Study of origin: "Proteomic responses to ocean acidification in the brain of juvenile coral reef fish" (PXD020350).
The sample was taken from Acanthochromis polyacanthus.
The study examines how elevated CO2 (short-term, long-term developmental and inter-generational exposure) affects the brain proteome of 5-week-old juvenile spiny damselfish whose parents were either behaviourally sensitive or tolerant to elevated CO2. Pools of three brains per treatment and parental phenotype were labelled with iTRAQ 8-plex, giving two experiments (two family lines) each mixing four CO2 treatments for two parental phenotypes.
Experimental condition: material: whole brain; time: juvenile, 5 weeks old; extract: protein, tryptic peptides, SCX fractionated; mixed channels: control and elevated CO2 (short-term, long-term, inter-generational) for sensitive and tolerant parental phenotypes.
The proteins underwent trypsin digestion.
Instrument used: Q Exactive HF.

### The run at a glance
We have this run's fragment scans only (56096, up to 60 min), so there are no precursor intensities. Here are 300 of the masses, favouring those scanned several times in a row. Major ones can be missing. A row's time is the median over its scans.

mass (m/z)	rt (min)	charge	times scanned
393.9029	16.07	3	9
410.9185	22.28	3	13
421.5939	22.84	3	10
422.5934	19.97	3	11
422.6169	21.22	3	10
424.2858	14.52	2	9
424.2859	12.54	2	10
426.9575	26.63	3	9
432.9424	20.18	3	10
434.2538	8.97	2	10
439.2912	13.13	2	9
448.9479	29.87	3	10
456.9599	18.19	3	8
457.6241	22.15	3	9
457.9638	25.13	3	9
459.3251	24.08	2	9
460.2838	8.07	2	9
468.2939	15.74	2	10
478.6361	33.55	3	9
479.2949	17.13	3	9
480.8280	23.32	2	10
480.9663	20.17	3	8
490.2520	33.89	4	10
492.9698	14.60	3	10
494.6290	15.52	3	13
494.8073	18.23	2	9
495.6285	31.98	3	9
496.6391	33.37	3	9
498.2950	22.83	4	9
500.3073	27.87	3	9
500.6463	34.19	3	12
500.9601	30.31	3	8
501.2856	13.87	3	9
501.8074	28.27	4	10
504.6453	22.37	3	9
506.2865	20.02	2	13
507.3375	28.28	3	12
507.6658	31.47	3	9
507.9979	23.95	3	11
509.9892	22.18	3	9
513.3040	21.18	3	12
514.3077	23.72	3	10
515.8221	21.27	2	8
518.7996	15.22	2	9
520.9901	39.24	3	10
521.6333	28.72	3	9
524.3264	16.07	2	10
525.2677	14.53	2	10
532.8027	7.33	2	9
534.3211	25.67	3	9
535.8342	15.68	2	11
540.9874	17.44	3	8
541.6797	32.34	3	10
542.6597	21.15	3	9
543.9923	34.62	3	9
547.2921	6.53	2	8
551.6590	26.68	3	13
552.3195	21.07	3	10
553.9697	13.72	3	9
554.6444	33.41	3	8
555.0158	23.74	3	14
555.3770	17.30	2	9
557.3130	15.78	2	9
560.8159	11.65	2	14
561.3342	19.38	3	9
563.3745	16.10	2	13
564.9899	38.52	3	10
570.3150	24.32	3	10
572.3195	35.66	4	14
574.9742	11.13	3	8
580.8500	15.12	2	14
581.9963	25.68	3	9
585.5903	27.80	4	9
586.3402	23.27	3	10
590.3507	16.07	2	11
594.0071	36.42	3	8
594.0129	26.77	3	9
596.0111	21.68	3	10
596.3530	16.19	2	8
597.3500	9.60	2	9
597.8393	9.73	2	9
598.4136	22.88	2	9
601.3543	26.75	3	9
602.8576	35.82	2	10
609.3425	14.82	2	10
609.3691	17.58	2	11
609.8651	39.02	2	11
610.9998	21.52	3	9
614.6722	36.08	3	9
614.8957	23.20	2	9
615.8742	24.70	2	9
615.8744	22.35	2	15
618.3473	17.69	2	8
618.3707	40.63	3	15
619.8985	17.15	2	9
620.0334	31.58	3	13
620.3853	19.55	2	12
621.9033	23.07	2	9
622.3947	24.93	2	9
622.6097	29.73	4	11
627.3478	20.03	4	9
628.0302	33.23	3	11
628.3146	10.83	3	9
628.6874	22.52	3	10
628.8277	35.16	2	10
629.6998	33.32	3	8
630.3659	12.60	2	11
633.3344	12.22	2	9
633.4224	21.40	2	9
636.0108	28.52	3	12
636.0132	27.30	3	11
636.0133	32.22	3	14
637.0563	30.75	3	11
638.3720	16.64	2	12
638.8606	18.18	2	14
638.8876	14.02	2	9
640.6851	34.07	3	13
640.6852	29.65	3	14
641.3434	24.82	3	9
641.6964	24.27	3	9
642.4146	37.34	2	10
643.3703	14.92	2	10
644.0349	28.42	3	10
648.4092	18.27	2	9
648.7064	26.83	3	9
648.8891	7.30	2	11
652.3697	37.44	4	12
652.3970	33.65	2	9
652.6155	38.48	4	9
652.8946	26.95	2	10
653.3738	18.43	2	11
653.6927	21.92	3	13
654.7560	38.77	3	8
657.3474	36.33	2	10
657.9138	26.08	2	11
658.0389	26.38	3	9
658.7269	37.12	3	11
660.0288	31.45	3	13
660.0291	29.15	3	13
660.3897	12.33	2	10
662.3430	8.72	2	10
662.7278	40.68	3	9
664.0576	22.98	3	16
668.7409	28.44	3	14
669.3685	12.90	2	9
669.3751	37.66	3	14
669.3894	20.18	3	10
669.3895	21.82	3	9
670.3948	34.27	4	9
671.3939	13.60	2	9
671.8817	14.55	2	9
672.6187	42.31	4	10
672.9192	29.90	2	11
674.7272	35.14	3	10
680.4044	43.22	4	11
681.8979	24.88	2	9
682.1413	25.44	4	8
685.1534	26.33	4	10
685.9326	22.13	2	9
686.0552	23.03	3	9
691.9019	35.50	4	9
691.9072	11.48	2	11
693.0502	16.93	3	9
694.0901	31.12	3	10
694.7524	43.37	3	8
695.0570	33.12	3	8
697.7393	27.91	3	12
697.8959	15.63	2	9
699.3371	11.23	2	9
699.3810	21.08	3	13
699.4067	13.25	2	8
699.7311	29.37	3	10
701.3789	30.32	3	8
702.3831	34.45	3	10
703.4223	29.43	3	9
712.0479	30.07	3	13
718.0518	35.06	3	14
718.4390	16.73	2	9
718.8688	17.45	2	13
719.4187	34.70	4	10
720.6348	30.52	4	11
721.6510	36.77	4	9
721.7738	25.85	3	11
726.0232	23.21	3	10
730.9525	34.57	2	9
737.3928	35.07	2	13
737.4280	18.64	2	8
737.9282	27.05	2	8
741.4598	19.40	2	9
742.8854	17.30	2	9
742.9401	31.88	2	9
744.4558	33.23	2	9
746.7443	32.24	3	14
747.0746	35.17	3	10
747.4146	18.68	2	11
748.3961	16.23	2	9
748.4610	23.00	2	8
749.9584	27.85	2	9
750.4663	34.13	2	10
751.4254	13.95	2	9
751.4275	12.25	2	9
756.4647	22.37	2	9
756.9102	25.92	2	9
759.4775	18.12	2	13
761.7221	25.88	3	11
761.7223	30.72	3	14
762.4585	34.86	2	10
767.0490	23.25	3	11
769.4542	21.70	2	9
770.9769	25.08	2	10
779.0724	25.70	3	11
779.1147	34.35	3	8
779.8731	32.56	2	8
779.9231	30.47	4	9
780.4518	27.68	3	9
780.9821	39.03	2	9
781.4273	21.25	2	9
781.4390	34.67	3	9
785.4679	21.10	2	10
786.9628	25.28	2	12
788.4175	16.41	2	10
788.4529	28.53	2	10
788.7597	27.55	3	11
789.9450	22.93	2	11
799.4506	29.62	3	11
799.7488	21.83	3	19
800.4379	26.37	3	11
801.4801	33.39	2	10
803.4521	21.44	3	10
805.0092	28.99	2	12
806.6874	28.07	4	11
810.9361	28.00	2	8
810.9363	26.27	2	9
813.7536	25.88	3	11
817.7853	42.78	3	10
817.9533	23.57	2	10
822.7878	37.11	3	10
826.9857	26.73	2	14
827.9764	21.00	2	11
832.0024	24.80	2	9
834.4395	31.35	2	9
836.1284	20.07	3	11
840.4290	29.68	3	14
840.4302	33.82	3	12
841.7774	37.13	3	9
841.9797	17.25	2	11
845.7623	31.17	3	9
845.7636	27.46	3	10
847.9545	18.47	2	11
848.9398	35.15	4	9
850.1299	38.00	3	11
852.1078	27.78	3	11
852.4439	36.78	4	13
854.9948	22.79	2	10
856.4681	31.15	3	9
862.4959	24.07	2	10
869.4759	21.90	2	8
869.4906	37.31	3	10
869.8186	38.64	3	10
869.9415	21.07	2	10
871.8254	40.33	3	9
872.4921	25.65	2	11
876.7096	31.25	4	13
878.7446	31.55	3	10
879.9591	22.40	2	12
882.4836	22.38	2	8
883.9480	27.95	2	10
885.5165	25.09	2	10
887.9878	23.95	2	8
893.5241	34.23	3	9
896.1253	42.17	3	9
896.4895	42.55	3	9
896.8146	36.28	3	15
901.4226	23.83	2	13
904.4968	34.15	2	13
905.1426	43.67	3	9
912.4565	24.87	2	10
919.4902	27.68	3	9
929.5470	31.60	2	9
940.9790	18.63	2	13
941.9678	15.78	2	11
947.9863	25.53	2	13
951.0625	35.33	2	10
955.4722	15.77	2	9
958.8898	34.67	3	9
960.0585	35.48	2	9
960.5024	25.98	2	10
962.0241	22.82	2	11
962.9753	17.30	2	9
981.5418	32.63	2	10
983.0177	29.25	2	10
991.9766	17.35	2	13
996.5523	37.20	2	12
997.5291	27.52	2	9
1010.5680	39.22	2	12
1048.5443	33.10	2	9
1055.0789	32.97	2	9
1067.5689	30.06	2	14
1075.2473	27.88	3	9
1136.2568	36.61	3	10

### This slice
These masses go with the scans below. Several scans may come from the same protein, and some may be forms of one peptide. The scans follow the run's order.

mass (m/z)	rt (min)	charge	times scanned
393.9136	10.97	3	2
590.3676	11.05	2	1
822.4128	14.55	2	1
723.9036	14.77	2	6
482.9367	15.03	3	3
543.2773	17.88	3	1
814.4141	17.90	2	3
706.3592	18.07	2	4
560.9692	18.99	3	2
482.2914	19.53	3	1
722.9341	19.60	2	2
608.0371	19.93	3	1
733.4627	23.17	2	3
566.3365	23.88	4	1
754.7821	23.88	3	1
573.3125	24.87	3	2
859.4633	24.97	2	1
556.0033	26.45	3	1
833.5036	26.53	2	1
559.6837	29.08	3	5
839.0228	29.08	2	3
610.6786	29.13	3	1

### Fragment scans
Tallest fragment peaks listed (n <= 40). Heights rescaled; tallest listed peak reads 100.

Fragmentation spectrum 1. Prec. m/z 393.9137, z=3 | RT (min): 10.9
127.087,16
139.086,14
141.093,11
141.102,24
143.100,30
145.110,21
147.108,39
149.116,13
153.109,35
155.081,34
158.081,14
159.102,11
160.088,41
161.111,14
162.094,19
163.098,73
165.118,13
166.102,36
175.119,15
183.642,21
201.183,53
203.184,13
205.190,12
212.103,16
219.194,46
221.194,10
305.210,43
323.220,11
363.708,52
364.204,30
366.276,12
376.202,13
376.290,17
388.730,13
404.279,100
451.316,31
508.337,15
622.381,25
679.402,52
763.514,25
Assigned peaks:
ion	m/z
y1 +K(itraq8)	451.316
y2 +G	508.337
y4 +GG	622.381
y5 +G	679.402
y6²⁺ +P	388.730
b1 +(itraq8)-V	404.279
int PGG	212.103
cleaved tag	305.210
Candidate peptides:
#1 (itraq8)-VPGGGGK(itraq8), probability 99%
Protein: Gamma-soluble NSF attachment protein (A0A3Q1GNK1)

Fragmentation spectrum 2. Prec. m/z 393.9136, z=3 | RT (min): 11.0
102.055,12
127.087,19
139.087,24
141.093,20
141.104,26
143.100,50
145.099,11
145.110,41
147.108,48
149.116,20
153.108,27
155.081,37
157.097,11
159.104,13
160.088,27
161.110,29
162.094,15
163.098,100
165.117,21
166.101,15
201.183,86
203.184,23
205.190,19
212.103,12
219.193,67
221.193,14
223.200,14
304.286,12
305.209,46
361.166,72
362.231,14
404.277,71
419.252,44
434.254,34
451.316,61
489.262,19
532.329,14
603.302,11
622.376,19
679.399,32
Same precursor as scan 1 and at about the same time. The peaks in common include that scan's b1, y1, y4 and y5.
Assigned peaks:
ion	m/z
y1 +K(itraq8)	451.316
y4 +GGG	622.376
y5 +G	679.399
b1 +(itraq8)-V	404.277
Candidate peptides:
#1 (itraq8)-VPGGGGK(itraq8), probability 90%
Protein: Gamma-soluble NSF attachment protein (A0A3Q1GNK1)

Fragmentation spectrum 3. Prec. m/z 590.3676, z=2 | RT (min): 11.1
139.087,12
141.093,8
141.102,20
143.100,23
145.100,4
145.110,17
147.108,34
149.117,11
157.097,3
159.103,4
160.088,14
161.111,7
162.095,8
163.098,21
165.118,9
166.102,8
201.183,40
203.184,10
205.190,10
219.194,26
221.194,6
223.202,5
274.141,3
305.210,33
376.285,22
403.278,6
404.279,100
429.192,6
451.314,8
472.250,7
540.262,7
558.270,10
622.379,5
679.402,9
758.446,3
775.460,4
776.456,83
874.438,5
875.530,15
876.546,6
Same neutral mass as scan 1, in a different charge state and at about the same time. Shared peaks include that scan's b1, y1, y4 and y5.
Assigned peaks:
ion	m/z
y1 +K(itraq8)	451.314
y4 +GGG	622.379
y5 +G	679.402
y6 +P	776.456
b1 +(itraq8)-V	404.279
a1	376.285
cleaved tag	305.210
Candidate peptides:
#1 (itraq8)-VPGGGGK(itraq8), probability 98%
Protein: Gamma-soluble NSF attachment protein (A0A3Q1GNK1)

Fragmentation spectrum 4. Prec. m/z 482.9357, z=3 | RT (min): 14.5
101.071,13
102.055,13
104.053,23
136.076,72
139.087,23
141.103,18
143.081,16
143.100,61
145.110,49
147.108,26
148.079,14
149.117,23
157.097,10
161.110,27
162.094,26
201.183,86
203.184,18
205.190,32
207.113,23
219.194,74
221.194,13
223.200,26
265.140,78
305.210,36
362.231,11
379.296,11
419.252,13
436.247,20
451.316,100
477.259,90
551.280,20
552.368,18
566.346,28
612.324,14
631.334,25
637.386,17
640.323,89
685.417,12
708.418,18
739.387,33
Assigned peaks:
ion	m/z
y1 +K(itraq8)	451.316
y2 +D	566.346
y3 +A	637.386
y4 +A	708.418
b1 +(itraq8)-G	362.231
b2 +D	477.259
b3 +Y	640.323
b4 +V	739.387
a3	612.324
Y immonium	136.076
cleaved tag	305.210
Candidate peptides:
#1 (itraq8)-GDYVAADK(itraq8), probability 90%
Protein: Gamma-soluble NSF attachment protein (A0A3Q1GNK1)

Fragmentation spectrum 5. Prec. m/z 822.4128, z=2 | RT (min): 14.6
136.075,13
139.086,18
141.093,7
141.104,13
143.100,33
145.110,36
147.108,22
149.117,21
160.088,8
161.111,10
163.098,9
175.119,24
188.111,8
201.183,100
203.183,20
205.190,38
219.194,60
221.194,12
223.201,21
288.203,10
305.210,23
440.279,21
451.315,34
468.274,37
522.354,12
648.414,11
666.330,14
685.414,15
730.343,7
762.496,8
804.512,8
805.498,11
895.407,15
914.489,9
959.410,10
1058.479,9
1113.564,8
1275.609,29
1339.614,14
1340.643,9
Assigned peaks:
ion	m/z
y1 +K(itraq8)	451.315
y2 +A	522.354
y3 +Y	685.414
y5 +ND	914.489
b1 +(itraq8)-Y	468.274
b3 +M(ox)D	730.343
b5 +ND	959.410
b5-CH4SO	895.407
a1	440.279
Y immonium	136.075
cleaved tag	305.210
Candidate peptides:
#1 (itraq8)-YM(ox)DNDYAK(itraq8), probability 99%
Protein: Gamma-soluble NSF attachment protein (A0A3Q1GNK1)

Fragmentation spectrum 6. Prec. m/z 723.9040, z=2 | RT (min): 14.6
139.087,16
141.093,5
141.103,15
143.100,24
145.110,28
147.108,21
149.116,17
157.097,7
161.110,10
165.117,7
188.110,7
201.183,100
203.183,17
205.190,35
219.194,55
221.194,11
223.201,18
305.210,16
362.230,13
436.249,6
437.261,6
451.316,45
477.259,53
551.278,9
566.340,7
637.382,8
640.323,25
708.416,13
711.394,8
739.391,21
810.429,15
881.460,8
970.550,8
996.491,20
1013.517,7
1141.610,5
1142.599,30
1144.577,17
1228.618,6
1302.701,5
Same neutral mass as scan 4, at another charge and at about the same time. The peaks in common include that scan's b1, b2, b3, b4, y1, y2, y3 and y4.
Assigned peaks:
ion	m/z
y1 +K(itraq8)	451.316
y2 +D	566.340
y3 +A	637.382
y4 +A	708.416
y6 +YV	970.550
b1 +(itraq8)-G	362.230
b2 +D	477.259
b3 +Y	640.323
b4 +V	739.391
b5 +A	810.429
b6 +A	881.460
b7 +D	996.491
a4	711.394
cleaved tag	305.210
Candidate peptides:
#1 (itraq8)-GDYVAADK(itraq8), probability 99%
Protein: Gamma-soluble NSF attachment protein (A0A3Q1GNK1)

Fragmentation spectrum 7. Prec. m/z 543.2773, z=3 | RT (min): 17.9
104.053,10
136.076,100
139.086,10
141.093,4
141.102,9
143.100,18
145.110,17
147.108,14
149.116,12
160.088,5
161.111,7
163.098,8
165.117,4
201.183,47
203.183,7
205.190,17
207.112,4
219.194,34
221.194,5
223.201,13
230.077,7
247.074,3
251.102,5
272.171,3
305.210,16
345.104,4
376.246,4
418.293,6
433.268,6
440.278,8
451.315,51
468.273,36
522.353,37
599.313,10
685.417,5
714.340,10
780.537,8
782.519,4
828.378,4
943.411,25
Against scan 5, the neutral mass is about 16.00 Da lighter. Recurring here: scan 5's b1, y1, y2 and y3. Moved by the same mass: scan 5's b3 to 714.340, b5 to 943.411.
Assigned peaks:
ion	m/z
y1 +K(itraq8)	451.315
y2 +A	522.353
y3 +Y	685.417
b1 +(itraq8)-Y	468.273
b2 +M	599.313
b3 +D	714.340
b4 +N	828.378
b5 +D	943.411
a1	440.278
int DN	230.077
int MD	247.074
int DND	345.104
M immonium	104.053
Y immonium	136.076
cleaved tag	305.210
Candidate peptides:
#1 (itraq8)-YMDNDYAK(itraq8), probability 99%
Protein: Gamma-soluble NSF attachment protein (A0A3Q1GNK1)

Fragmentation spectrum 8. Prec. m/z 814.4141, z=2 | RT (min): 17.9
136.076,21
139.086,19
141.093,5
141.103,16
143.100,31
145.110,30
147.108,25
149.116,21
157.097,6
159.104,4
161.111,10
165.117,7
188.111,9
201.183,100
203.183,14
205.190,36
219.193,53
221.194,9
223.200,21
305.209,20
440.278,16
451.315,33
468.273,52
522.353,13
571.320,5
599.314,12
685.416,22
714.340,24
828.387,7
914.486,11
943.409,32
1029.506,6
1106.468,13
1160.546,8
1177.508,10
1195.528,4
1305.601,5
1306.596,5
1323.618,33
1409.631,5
Same neutral mass as scan 7, at another charge and at about the same time. The peaks in common include that scan's b1, b2, b3, b4, b5, y1, y2 and y3.
Assigned peaks:
ion	m/z
y1 +K(itraq8)	451.315
y2 +A	522.353
y3 +Y	685.416
y5 +ND	914.486
y6 +D	1029.506
y7 +M	1160.546
b1 +(itraq8)-Y	468.273
b2 +M	599.314
b3 +D	714.340
b4 +N	828.387
b5 +D	943.409
b6 +Y	1106.468
b7 +A	1177.508
a1	440.278
a2	571.320
Y immonium	136.076
cleaved tag	305.209
Candidate peptides:
#1 (itraq8)-YMDNDYAK(itraq8), probability 99%
Protein: Gamma-soluble NSF attachment protein (A0A3Q1GNK1)

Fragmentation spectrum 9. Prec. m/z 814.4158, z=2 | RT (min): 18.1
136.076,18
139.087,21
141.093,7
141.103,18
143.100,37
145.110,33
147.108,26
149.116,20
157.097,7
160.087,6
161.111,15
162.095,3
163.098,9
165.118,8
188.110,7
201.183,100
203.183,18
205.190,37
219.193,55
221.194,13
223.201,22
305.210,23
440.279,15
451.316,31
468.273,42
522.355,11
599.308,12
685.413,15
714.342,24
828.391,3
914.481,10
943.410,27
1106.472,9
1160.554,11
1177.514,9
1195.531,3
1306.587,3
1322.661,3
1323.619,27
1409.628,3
Same precursor as scan 8 and at about the same time. Recurring here: that scan's b5, b6, b7, y1, y2, y3, y5 and y7.
Assigned peaks:
ion	m/z
y1 +K(itraq8)	451.316
y2 +A	522.355
y3 +Y	685.413
y5 +ND	914.481
y7 +MD	1160.554
b1 +(itraq8)-Y	468.273
b2 +M	599.308
b3 +D	714.342
b4 +N	828.391
b5 +D	943.410
b6 +Y	1106.472
b7 +A	1177.514
a1	440.279
Y immonium	136.076
cleaved tag	305.210
Candidate peptides:
#1 (itraq8)-YMDNDYAK(itraq8), probability 99%
Protein: Gamma-soluble NSF attachment protein (A0A3Q1GNK1)

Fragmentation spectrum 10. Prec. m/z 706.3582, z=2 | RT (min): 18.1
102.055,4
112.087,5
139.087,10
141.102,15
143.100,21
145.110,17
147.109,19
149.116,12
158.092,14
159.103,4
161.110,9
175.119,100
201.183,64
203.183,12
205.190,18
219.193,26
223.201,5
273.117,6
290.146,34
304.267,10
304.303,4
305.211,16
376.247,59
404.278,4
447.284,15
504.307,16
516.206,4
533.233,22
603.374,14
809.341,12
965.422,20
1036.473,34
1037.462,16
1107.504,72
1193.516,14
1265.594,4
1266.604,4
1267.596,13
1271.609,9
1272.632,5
Assigned peaks:
ion	m/z
y1 +R	175.119
y2 +D	290.146
y4 +NE	533.233
y6 +FE	809.341
y8 +GV	965.422
y9 +A	1036.473
b1 +(itraq8)-A	376.247
b2 +A	447.284
b3 +G	504.307
b4 +V	603.374
y1-NH3	158.092
y2-NH3	273.117
y4-NH3	516.206
E immonium	102.055
R-NH3 immonium	112.087
cleaved tag	305.211
Candidate peptides:
#1 (itraq8)-AAGVFENEDR, probability 99%
Protein: Gamma-soluble NSF attachment protein (A0A3Q1GNK1)

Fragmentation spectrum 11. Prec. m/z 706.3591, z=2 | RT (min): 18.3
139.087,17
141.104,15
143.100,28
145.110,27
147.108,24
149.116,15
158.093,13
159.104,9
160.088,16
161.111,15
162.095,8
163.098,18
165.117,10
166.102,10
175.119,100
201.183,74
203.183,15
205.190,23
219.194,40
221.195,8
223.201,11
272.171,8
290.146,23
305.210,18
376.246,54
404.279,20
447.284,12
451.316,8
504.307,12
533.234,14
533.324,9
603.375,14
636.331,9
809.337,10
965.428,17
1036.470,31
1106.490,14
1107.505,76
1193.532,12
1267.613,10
Same precursor as scan 10 and at about the same time. Recurring here: scan 10's b3, b4, y1, y2, y4, y6, y8 and y9.
Assigned peaks:
ion	m/z
y1 +R	175.119
y2 +D	290.146
y4 +NE	533.234
y6 +FE	809.337
y8 +GV	965.428
y9 +A	1036.470
b1 +(itraq8)-A	376.246
b2 +A	447.284
b3 +G	504.307
b4 +V	603.375
y1-NH3	158.093
cleaved tag	305.210
Candidate peptides:
#1 (itraq8)-AAGVFENEDR, probability 99%
Protein: Gamma-soluble NSF attachment protein (A0A3Q1GNK1)

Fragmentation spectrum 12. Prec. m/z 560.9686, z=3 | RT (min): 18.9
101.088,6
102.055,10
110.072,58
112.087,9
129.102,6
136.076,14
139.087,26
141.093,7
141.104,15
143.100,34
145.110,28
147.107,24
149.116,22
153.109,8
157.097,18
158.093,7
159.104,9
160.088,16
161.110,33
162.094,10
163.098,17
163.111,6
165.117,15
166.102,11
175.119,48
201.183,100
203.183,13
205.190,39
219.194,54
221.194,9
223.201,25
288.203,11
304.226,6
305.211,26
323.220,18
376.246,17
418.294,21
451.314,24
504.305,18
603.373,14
Relative to scan 11, this peptide measures about 269.18 Da heavier. The peaks in common include that scan's b1, b3, b4 and y1.
Assigned peaks:
ion	m/z
y1 +R	175.119
y2 +L	288.203
b1 +(itraq8)-A	376.246
b3 +AG	504.305
b4 +V	603.373
y1-NH3	158.093
E immonium	102.055
R-NH3 immonium	112.087
cleaved tag	305.211
Candidate peptides:
#1 (itraq8)-AAGVFENEDRLR, probability 90%
Protein: Gamma-soluble NSF attachment protein (A0A3Q1GNK1)

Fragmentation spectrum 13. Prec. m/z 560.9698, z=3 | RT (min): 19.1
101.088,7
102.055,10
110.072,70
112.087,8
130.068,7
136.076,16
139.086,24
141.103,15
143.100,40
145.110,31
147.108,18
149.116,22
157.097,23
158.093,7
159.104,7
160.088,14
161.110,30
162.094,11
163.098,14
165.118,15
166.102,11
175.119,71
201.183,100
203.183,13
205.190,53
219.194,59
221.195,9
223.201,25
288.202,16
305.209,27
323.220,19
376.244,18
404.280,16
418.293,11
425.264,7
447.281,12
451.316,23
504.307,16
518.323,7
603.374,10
The same precursor as scan 12 and at about the same time. The peaks in common include scan 12's b1, b3, b4, y1 and y2.
Assigned peaks:
ion	m/z
y1 +R	175.119
y2 +L	288.202
b1 +(itraq8)-A	376.244
b2 +A	447.281
b3 +G	504.307
b4 +V	603.374
y1-NH3	158.093
E immonium	102.055
R-NH3 immonium	112.087
cleaved tag	305.209
Candidate peptides:
#1 (itraq8)-AAGVFENEDRLR, probability 99%
Protein: Gamma-soluble NSF attachment protein (A0A3Q1GNK1)

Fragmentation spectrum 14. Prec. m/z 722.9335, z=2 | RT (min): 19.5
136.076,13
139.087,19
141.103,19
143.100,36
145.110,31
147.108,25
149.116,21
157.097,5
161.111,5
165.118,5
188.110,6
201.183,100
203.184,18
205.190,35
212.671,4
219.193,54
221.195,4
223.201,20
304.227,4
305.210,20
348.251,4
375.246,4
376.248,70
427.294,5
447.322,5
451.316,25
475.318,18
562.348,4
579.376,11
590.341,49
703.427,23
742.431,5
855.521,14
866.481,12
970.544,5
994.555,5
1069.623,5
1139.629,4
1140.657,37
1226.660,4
Assigned peaks:
ion	m/z
y1 +K(itraq8)	451.316
y2 +Q	579.376
y3 +Y	742.431
y4 +L	855.521
y5 +D	970.544
y6 +V	1069.623
b1 +(itraq8)-A	376.248
b2 +V	475.318
b3 +D	590.341
b4 +L	703.427
b5 +Y	866.481
b6 +Q	994.555
a1	348.251
a2	447.322
a3	562.348
Y immonium	136.076
cleaved tag	305.210
Candidate peptides:
#1 (itraq8)-AVDLYQK(itraq8), probability 99%
Protein: Gamma-soluble NSF attachment protein (A0A3Q1GNK1)

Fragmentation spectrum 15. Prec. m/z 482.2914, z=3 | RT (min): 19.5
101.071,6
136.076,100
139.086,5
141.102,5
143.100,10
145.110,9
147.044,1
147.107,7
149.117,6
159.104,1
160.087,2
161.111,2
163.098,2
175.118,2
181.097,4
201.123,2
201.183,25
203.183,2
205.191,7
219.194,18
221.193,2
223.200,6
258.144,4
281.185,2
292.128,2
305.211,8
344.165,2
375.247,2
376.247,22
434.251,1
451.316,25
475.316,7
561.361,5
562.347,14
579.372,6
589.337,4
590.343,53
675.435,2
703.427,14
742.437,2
The same neutral mass as scan 14, in a different charge state and at about the same time. The peaks in common include scan 14's b1, b2, b3, b4, y1, y2 and y3.
Assigned peaks:
ion	m/z
y1 +K(itraq8)	451.316
y2 +Q	579.372
y3 +Y	742.437
b1 +(itraq8)-A	376.247
b2 +V	475.316
b3 +D	590.343
b4 +L	703.427
y2-H2O	561.361
a3	562.347
a4	675.435
int YQ	292.128
Q immonium	101.071
Y immonium	136.076
cleaved tag	305.211
Candidate peptides:
#1 (itraq8)-AVDLYQK(itraq8), probability 99%
Protein: Gamma-soluble NSF attachment protein (A0A3Q1GNK1)

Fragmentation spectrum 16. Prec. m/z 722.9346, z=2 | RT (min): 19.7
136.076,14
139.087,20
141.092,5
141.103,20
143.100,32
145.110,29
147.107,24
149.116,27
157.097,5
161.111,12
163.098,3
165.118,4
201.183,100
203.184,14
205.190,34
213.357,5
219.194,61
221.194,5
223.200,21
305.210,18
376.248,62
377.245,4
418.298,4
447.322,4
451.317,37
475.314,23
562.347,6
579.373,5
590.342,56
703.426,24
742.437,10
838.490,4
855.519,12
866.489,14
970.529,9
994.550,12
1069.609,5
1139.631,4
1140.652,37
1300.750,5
Same precursor as scan 14 and at about the same time. Recurring here: that scan's b4, b5, b6, y1, y2, y3, y4 and y6.
Assigned peaks:
ion	m/z
y1 +K(itraq8)	451.317
y2 +Q	579.373
y3 +Y	742.437
y4 +L	855.519
y6 +VD	1069.609
b1 +(itraq8)-A	376.248
b2 +V	475.314
b3 +D	590.342
b4 +L	703.426
b5 +Y	866.489
b6 +Q	994.550
y4-NH3	838.490
a2	447.322
a3	562.347
Y immonium	136.076
cleaved tag	305.210
Candidate peptides:
#1 (itraq8)-AVDLYQK(itraq8), probability 99%
Protein: Gamma-soluble NSF attachment protein (A0A3Q1GNK1)

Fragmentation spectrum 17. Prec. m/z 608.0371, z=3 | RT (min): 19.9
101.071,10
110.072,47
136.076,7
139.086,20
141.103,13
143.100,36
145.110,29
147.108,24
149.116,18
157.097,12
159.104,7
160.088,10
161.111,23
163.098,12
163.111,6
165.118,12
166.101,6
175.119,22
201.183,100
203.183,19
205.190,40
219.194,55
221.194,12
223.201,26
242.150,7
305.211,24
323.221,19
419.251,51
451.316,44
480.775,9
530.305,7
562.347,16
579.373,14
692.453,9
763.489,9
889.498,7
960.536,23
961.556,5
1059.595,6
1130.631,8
Assigned peaks:
ion	m/z
y1 +K(itraq8)	451.316
y2 +Q	579.373
y3 +L	692.453
y4 +A	763.489
b5	889.498
b6 +A	960.536
b6²⁺	480.775
b7 +V	1059.595
b7²⁺	530.305
b8 +A	1130.631
y2-NH3	562.347
Q immonium	101.071
cleaved tag	305.211
Candidate peptides:
#1 (itraq8)-RLDEAAVALQK(itraq8), probability 99%
Protein: Gamma-soluble NSF attachment protein (A0A3Q1GNK1)

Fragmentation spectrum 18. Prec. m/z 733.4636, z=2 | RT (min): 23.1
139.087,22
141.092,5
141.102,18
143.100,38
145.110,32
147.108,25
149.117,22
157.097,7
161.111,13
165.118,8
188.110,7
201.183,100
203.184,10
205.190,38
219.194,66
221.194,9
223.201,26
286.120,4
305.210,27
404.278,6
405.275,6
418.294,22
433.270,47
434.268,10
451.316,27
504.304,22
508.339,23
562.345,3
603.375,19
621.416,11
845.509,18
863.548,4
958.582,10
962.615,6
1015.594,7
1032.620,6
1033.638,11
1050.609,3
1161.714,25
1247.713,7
Assigned peaks:
ion	m/z
y1 +K(itraq8)	451.316
y2 +G	508.339
y3 +L	621.416
y5 +EL	863.548
y6 +V	962.615
y7 +A	1033.638
b1 +(itraq8)-Q	433.270
b2 +A	504.304
b3 +V	603.375
b5 +EL	845.509
b6 +L	958.582
b7 +G	1015.594
a1	405.275
cleaved tag	305.210
Candidate peptides:
#1 (itraq8)-QAVELLGK(itraq8), probability 99%
Protein: Gamma-soluble NSF attachment protein (A0A3Q1GNK1)

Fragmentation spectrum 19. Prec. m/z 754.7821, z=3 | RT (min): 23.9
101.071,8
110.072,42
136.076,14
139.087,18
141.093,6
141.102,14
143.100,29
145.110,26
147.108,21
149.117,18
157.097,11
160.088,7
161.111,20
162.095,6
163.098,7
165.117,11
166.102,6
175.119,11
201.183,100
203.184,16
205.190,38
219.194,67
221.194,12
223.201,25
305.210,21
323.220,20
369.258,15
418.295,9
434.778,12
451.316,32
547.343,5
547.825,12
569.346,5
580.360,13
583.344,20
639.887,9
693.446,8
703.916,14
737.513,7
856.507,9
Assigned peaks:
ion	m/z
y1 +K(itraq8)	451.316
y2 +E	580.360
y3 +I	693.446
y4 +Y	856.507
b1 +(itraq8)-K(itraq8)	737.513
b1²⁺	369.258
b2²⁺ +M	434.778
b4²⁺ +PE	547.825
b5²⁺ +A	583.344
b6²⁺ +I	639.887
b7²⁺ +Q	703.916
Q immonium	101.071
Y immonium	136.076
cleaved tag	305.210
Candidate peptides:
#1 (itraq8)-K(itraq8)MPEAIQYIEK(itraq8), probability 99%
Protein: Gamma-soluble NSF attachment protein (A0A3Q1GNK1)

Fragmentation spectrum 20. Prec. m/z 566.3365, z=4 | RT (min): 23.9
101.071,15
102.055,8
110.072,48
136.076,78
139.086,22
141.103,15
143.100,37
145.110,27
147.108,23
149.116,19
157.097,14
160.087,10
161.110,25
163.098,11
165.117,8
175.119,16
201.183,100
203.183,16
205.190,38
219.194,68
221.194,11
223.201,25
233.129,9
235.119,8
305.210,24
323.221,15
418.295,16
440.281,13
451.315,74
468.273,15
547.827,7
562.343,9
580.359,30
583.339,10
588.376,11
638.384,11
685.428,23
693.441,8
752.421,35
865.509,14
Same neutral mass as scan 19, in a different charge state and at about the same time. Recurring here: that scan's b4²⁺, b5²⁺, y1, y2 and y3.
Assigned peaks:
ion	m/z
y1 +K(itraq8)	451.315
y2 +E	580.359
y3 +I	693.441
b4²⁺	547.827
b5²⁺ +A	583.339
y2-H2O	562.343
Q immonium	101.071
E immonium	102.055
Y immonium	136.076
cleaved tag	305.210
Candidate peptides:
#1 (itraq8)-K(itraq8)MPEAIQYIEK(itraq8), probability 99%
Protein: Gamma-soluble NSF attachment protein (A0A3Q1GNK1)

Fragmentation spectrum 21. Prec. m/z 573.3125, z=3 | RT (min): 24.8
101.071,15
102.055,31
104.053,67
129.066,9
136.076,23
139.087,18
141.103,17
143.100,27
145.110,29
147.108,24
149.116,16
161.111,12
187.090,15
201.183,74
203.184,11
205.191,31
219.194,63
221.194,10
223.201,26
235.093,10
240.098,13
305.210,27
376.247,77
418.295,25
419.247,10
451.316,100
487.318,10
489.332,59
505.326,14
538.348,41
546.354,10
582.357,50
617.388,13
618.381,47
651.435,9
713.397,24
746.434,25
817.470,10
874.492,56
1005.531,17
Assigned peaks:
ion	m/z
y1 +K(itraq8)	451.316
y2 +M	582.357
y3 +M	713.397
b1 +(itraq8)-A	376.247
b2 +I	489.332
b4 +EQ	746.434
b5 +A	817.470
b6 +G	874.492
b7 +M	1005.531
int AG	129.066
Q immonium	101.071
E immonium	102.055
M immonium	104.053
cleaved tag	305.210
Candidate peptides:
#1 (itraq8)-AIEQAGMMMK(itraq8), probability 99%
Protein: Gamma-soluble NSF attachment protein (A0A3Q1GNK1)

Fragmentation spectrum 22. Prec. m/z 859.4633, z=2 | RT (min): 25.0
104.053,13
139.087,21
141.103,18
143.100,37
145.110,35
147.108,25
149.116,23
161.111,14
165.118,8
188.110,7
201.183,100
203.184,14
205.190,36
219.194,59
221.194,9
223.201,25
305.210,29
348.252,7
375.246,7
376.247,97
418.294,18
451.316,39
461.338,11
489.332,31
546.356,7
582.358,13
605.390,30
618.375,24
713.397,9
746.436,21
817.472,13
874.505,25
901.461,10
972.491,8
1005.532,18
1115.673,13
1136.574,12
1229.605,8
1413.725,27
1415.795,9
The same neutral mass as scan 21, in a different charge state and at about the same time. Shared peaks include that scan's b2, b4, b5, b6, b7, y1, y2 and y3.
Assigned peaks:
ion	m/z
y1 +K(itraq8)	451.316
y2 +M	582.358
y3 +M	713.397
y5 +GM	901.461
y6 +A	972.491
y8 +EQ	1229.605
b1 +(itraq8)-A	376.247
b2 +I	489.332
b3 +E	618.375
b4 +Q	746.436
b5 +A	817.472
b6 +G	874.505
b7 +M	1005.532
b8 +M	1136.574
a1	348.252
a2	461.338
M immonium	104.053
cleaved tag	305.210
Candidate peptides:
#1 (itraq8)-AIEQAGMMMK(itraq8), probability 99%
Protein: Gamma-soluble NSF attachment protein (A0A3Q1GNK1)

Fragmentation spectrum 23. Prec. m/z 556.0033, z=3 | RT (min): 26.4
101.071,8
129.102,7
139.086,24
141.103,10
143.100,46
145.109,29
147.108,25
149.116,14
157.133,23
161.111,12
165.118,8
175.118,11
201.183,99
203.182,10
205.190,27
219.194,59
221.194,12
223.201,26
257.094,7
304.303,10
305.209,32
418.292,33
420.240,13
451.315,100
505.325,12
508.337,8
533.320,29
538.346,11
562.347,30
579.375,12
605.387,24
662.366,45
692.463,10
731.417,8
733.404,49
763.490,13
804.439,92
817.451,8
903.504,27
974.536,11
Against scan 17, the neutral mass is about 156.10 Da lighter. The peaks in common include scan 17's y1, y2, y3 and y4. Shifted by that mass: scan 17's b5 to 733.404 (b4 here), b6 to 804.439 (b5 here), b7 to 903.504 (b6 here), b8 to 974.536 (b7 here).
Assigned peaks:
ion	m/z
y1 +K(itraq8)	451.315
y2 +Q	579.375
y3 +L	692.463
y4 +A	763.490
b1 +(itraq8)-L	418.292
b2 +D	533.320
b3 +E	662.366
b4 +A	733.404
b5 +A	804.439
b6 +V	903.504
b7 +A	974.536
y2-NH3	562.347
a2	505.325
Q immonium	101.071
cleaved tag	305.209
Candidate peptides:
#1 (itraq8)-LDEAAVALQK(itraq8), probability 99%
Protein: Gamma-soluble NSF attachment protein (A0A3Q1GNK1)

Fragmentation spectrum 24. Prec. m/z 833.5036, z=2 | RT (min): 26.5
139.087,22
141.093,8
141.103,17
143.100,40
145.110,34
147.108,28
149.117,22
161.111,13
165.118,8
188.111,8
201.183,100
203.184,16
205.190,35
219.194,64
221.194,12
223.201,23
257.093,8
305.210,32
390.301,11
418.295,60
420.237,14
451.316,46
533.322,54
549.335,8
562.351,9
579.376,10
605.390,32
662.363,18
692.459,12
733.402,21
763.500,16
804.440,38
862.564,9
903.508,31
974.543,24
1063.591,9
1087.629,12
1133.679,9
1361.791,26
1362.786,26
Same neutral mass as scan 23, at another charge and at about the same time. Shared peaks include scan 23's b4, b5, b6, b7, y1, y2, y3 and y4.
Assigned peaks:
ion	m/z
y1 +K(itraq8)	451.316
y2 +Q	579.376
y3 +L	692.459
y4 +A	763.500
y5 +V	862.564
y8 +EAA	1133.679
b1 +(itraq8)-L	418.295
b2 +D	533.322
b3 +E	662.363
b4 +A	733.402
b5 +A	804.440
b6 +V	903.508
b7 +A	974.543
b8 +L	1087.629
y2-NH3	562.351
a1	390.301
cleaved tag	305.210
Candidate peptides:
#1 (itraq8)-LDEAAVALQK(itraq8), probability 99%
Protein: Gamma-soluble NSF attachment protein (A0A3Q1GNK1)

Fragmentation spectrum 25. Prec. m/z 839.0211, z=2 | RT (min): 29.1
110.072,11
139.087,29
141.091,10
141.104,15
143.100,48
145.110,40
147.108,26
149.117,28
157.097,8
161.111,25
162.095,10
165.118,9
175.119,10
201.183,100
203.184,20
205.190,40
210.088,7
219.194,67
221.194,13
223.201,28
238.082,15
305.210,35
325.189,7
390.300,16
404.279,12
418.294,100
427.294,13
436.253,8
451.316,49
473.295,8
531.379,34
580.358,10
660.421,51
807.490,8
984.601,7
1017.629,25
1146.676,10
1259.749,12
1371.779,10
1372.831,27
Assigned peaks:
ion	m/z
y1 +K(itraq8)	451.316
y2 +E	580.358
y4 +NL	807.490
y6 +PI	1017.629
y7 +E	1146.676
y8 +I	1259.749
b1 +(itraq8)-L	418.294
b2 +I	531.379
b3 +E	660.421
b6 +PIN	984.601
a1	390.300
int PIN	325.189
cleaved tag	305.210
Candidate peptides:
#1 (itraq8)-LIEPINLEK(itraq8), probability 99%
Protein: Gamma-soluble NSF attachment protein (A0A3Q1GNK1)

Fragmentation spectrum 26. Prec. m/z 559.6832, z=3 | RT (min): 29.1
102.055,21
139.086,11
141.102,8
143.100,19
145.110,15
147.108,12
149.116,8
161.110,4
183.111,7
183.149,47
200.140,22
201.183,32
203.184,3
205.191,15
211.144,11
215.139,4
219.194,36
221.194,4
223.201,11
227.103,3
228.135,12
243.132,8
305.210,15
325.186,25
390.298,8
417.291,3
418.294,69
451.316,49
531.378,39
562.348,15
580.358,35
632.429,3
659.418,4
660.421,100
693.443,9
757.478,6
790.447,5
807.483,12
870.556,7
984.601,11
Same neutral mass as scan 25, at another charge and at about the same time. The peaks in common include that scan's b1, b2, b3, b6, y1, y2 and y4.
Assigned peaks:
ion	m/z
y1 +K(itraq8)	451.316
y2 +E	580.358
y3 +L	693.443
y4 +N	807.483
b1 +(itraq8)-L	418.294
b2 +I	531.378
b3 +E	660.421
b4 +P	757.478
b5 +I	870.556
b6 +N	984.601
y2-H2O	562.348
a1	390.298
a3	632.429
int PI-CO	183.149
int IN-CO	200.140
int PI	211.144
int IE-CO	215.139
int EP	227.103
int IN	228.135
int IE	243.132
int PIN	325.186
E immonium	102.055
cleaved tag	305.210
Candidate peptides:
#1 (itraq8)-LIEPINLEK(itraq8), probability 99%
Protein: Gamma-soluble NSF attachment protein (A0A3Q1GNK1)

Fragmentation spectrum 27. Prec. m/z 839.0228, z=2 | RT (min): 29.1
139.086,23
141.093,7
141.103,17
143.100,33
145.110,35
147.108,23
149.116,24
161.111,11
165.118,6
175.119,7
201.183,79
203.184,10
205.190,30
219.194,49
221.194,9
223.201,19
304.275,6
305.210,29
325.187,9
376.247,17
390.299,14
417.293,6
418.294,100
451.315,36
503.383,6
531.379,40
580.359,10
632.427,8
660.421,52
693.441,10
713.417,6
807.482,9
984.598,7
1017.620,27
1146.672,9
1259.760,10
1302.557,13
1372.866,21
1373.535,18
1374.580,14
The same neutral mass as scan 26, in a different charge state and at about the same time. Recurring here: that scan's b1, b2, b3, b6, y1, y2, y3 and y4.
Assigned peaks:
ion	m/z
y1 +K(itraq8)	451.315
y2 +E	580.359
y3 +L	693.441
y4 +N	807.482
y6 +PI	1017.620
y7 +E	1146.672
b1 +(itraq8)-L	418.294
b2 +I	531.379
b3 +E	660.421
b6 +PIN	984.598
a1	390.299
a2	503.383
a3	632.427
int PIN	325.187
cleaved tag	305.210
Candidate peptides:
#1 (itraq8)-LIEPINLEK(itraq8), probability 99%
Protein: Gamma-soluble NSF attachment protein (A0A3Q1GNK1)

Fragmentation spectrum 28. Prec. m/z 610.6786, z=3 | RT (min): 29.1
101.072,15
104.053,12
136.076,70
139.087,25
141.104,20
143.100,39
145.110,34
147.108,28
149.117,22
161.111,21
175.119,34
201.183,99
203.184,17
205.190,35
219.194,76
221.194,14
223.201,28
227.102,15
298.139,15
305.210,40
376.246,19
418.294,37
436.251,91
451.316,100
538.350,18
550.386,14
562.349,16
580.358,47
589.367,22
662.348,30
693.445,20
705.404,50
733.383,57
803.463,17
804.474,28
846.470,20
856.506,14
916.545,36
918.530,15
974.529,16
Relative to scan 20, this peptide measures about 432.30 Da lighter. The peaks in common include scan 20's y1, y2 and y3.
Assigned peaks:
ion	m/z
y1 +K(itraq8)	451.316
y2 +E	580.358
y3 +I	693.445
y4 +Y	856.506
b1 +(itraq8)-M	436.251
b3 +PE	662.348
b4 +A	733.383
b5 +I	846.470
b6 +Q	974.529
y2-H2O	562.349
int PEA	298.139
Q immonium	101.072
M immonium	104.053
Y immonium	136.076
cleaved tag	305.210
Candidate peptides:
#1 (itraq8)-MPEAIQYIEK(itraq8), probability 98%
Protein: Gamma-soluble NSF attachment protein (A0A3Q1GNK1)

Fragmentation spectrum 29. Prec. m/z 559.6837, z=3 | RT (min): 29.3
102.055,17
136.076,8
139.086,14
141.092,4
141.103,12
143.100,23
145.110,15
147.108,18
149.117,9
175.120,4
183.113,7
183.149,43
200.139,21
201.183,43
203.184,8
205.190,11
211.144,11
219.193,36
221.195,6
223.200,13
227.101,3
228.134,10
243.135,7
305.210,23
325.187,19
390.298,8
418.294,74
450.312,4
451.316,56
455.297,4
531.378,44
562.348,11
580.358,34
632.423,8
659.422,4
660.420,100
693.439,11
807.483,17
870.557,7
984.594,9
The same precursor as scan 26 and at about the same time. Recurring here: that scan's b2, b3, b5, b6, y1, y2, y3 and y4.
Assigned peaks:
ion	m/z
y1 +K(itraq8)	451.316
y2 +E	580.358
y3 +L	693.439
y4 +N	807.483
b1 +(itraq8)-L	418.294
b2 +I	531.378
b3 +E	660.420
b5 +PI	870.557
b6 +N	984.594
y2-H2O	562.348
a1	390.298
a3	632.423
int PI-CO	183.149
int IN-CO	200.139
int PI	211.144
int EP	227.101
int IN	228.134
int IE	243.135
int PIN	325.187
E immonium	102.055
cleaved tag	305.210
Candidate peptides:
#1 (itraq8)-LIEPINLEK(itraq8), probability 99%
Protein: Gamma-soluble NSF attachment protein (A0A3Q1GNK1)

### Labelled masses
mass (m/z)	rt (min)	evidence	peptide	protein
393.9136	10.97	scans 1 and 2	(itraq8)-VPGGGGK(itraq8)	Gamma-soluble NSF attachment protein (A0A3Q1GNK1)
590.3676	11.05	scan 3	(itraq8)-VPGGGGK(itraq8)	Gamma-soluble NSF attachment protein (A0A3Q1GNK1)
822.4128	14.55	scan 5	(itraq8)-YM(ox)DNDYAK(itraq8)	Gamma-soluble NSF attachment protein (A0A3Q1GNK1)
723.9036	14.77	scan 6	(itraq8)-GDYVAADK(itraq8)	Gamma-soluble NSF attachment protein (A0A3Q1GNK1)
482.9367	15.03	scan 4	(itraq8)-GDYVAADK(itraq8)	Gamma-soluble NSF attachment protein (A0A3Q1GNK1)
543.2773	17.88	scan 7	(itraq8)-YMDNDYAK(itraq8)	Gamma-soluble NSF attachment protein (A0A3Q1GNK1)
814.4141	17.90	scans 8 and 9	(itraq8)-YMDNDYAK(itraq8)	Gamma-soluble NSF attachment protein (A0A3Q1GNK1)
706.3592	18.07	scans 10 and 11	(itraq8)-AAGVFENEDR	Gamma-soluble NSF attachment protein (A0A3Q1GNK1)
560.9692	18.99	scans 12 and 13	(itraq8)-AAGVFENEDRLR	Gamma-soluble NSF attachment protein (A0A3Q1GNK1)
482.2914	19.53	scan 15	(itraq8)-AVDLYQK(itraq8)	Gamma-soluble NSF attachment protein (A0A3Q1GNK1)
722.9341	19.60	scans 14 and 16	(itraq8)-AVDLYQK(itraq8)	Gamma-soluble NSF attachment protein (A0A3Q1GNK1)
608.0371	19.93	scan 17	(itraq8)-RLDEAAVALQK(itraq8)	Gamma-soluble NSF attachment protein (A0A3Q1GNK1)
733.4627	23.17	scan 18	(itraq8)-QAVELLGK(itraq8)	Gamma-soluble NSF attachment protein (A0A3Q1GNK1)
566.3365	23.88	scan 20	(itraq8)-K(itraq8)MPEAIQYIEK(itraq8)	Gamma-soluble NSF attachment protein (A0A3Q1GNK1)
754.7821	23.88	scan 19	(itraq8)-K(itraq8)MPEAIQYIEK(itraq8)	Gamma-soluble NSF attachment protein (A0A3Q1GNK1)
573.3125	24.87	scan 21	(itraq8)-AIEQAGMMMK(itraq8)	Gamma-soluble NSF attachment protein (A0A3Q1GNK1)
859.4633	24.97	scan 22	(itraq8)-AIEQAGMMMK(itraq8)	Gamma-soluble NSF attachment protein (A0A3Q1GNK1)
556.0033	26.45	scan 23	(itraq8)-LDEAAVALQK(itraq8)	Gamma-soluble NSF attachment protein (A0A3Q1GNK1)
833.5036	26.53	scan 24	(itraq8)-LDEAAVALQK(itraq8)	Gamma-soluble NSF attachment protein (A0A3Q1GNK1)
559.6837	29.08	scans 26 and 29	(itraq8)-LIEPINLEK(itraq8)	Gamma-soluble NSF attachment protein (A0A3Q1GNK1)
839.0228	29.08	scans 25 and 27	(itraq8)-LIEPINLEK(itraq8)	Gamma-soluble NSF attachment protein (A0A3Q1GNK1)
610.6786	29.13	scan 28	(itraq8)-MPEAIQYIEK(itraq8)	Gamma-soluble NSF attachment protein (A0A3Q1GNK1)

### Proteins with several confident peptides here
- Scans 1, 2, 3, 4, 5, 6, 7, 8, 9, 10, 11, 12, 13, 14, 15, 16, 17, 18, 19, 20, 21, 22, 23, 24, 25, 26, 27, 28 and 29: 13 peptides of Gamma-soluble NSF attachment protein (A0A3Q1GNK1). These scans cover residues 71-80, 84-94, 118-153, 163-173, 202-209, 255-262 and 269-275 of its 305 residues.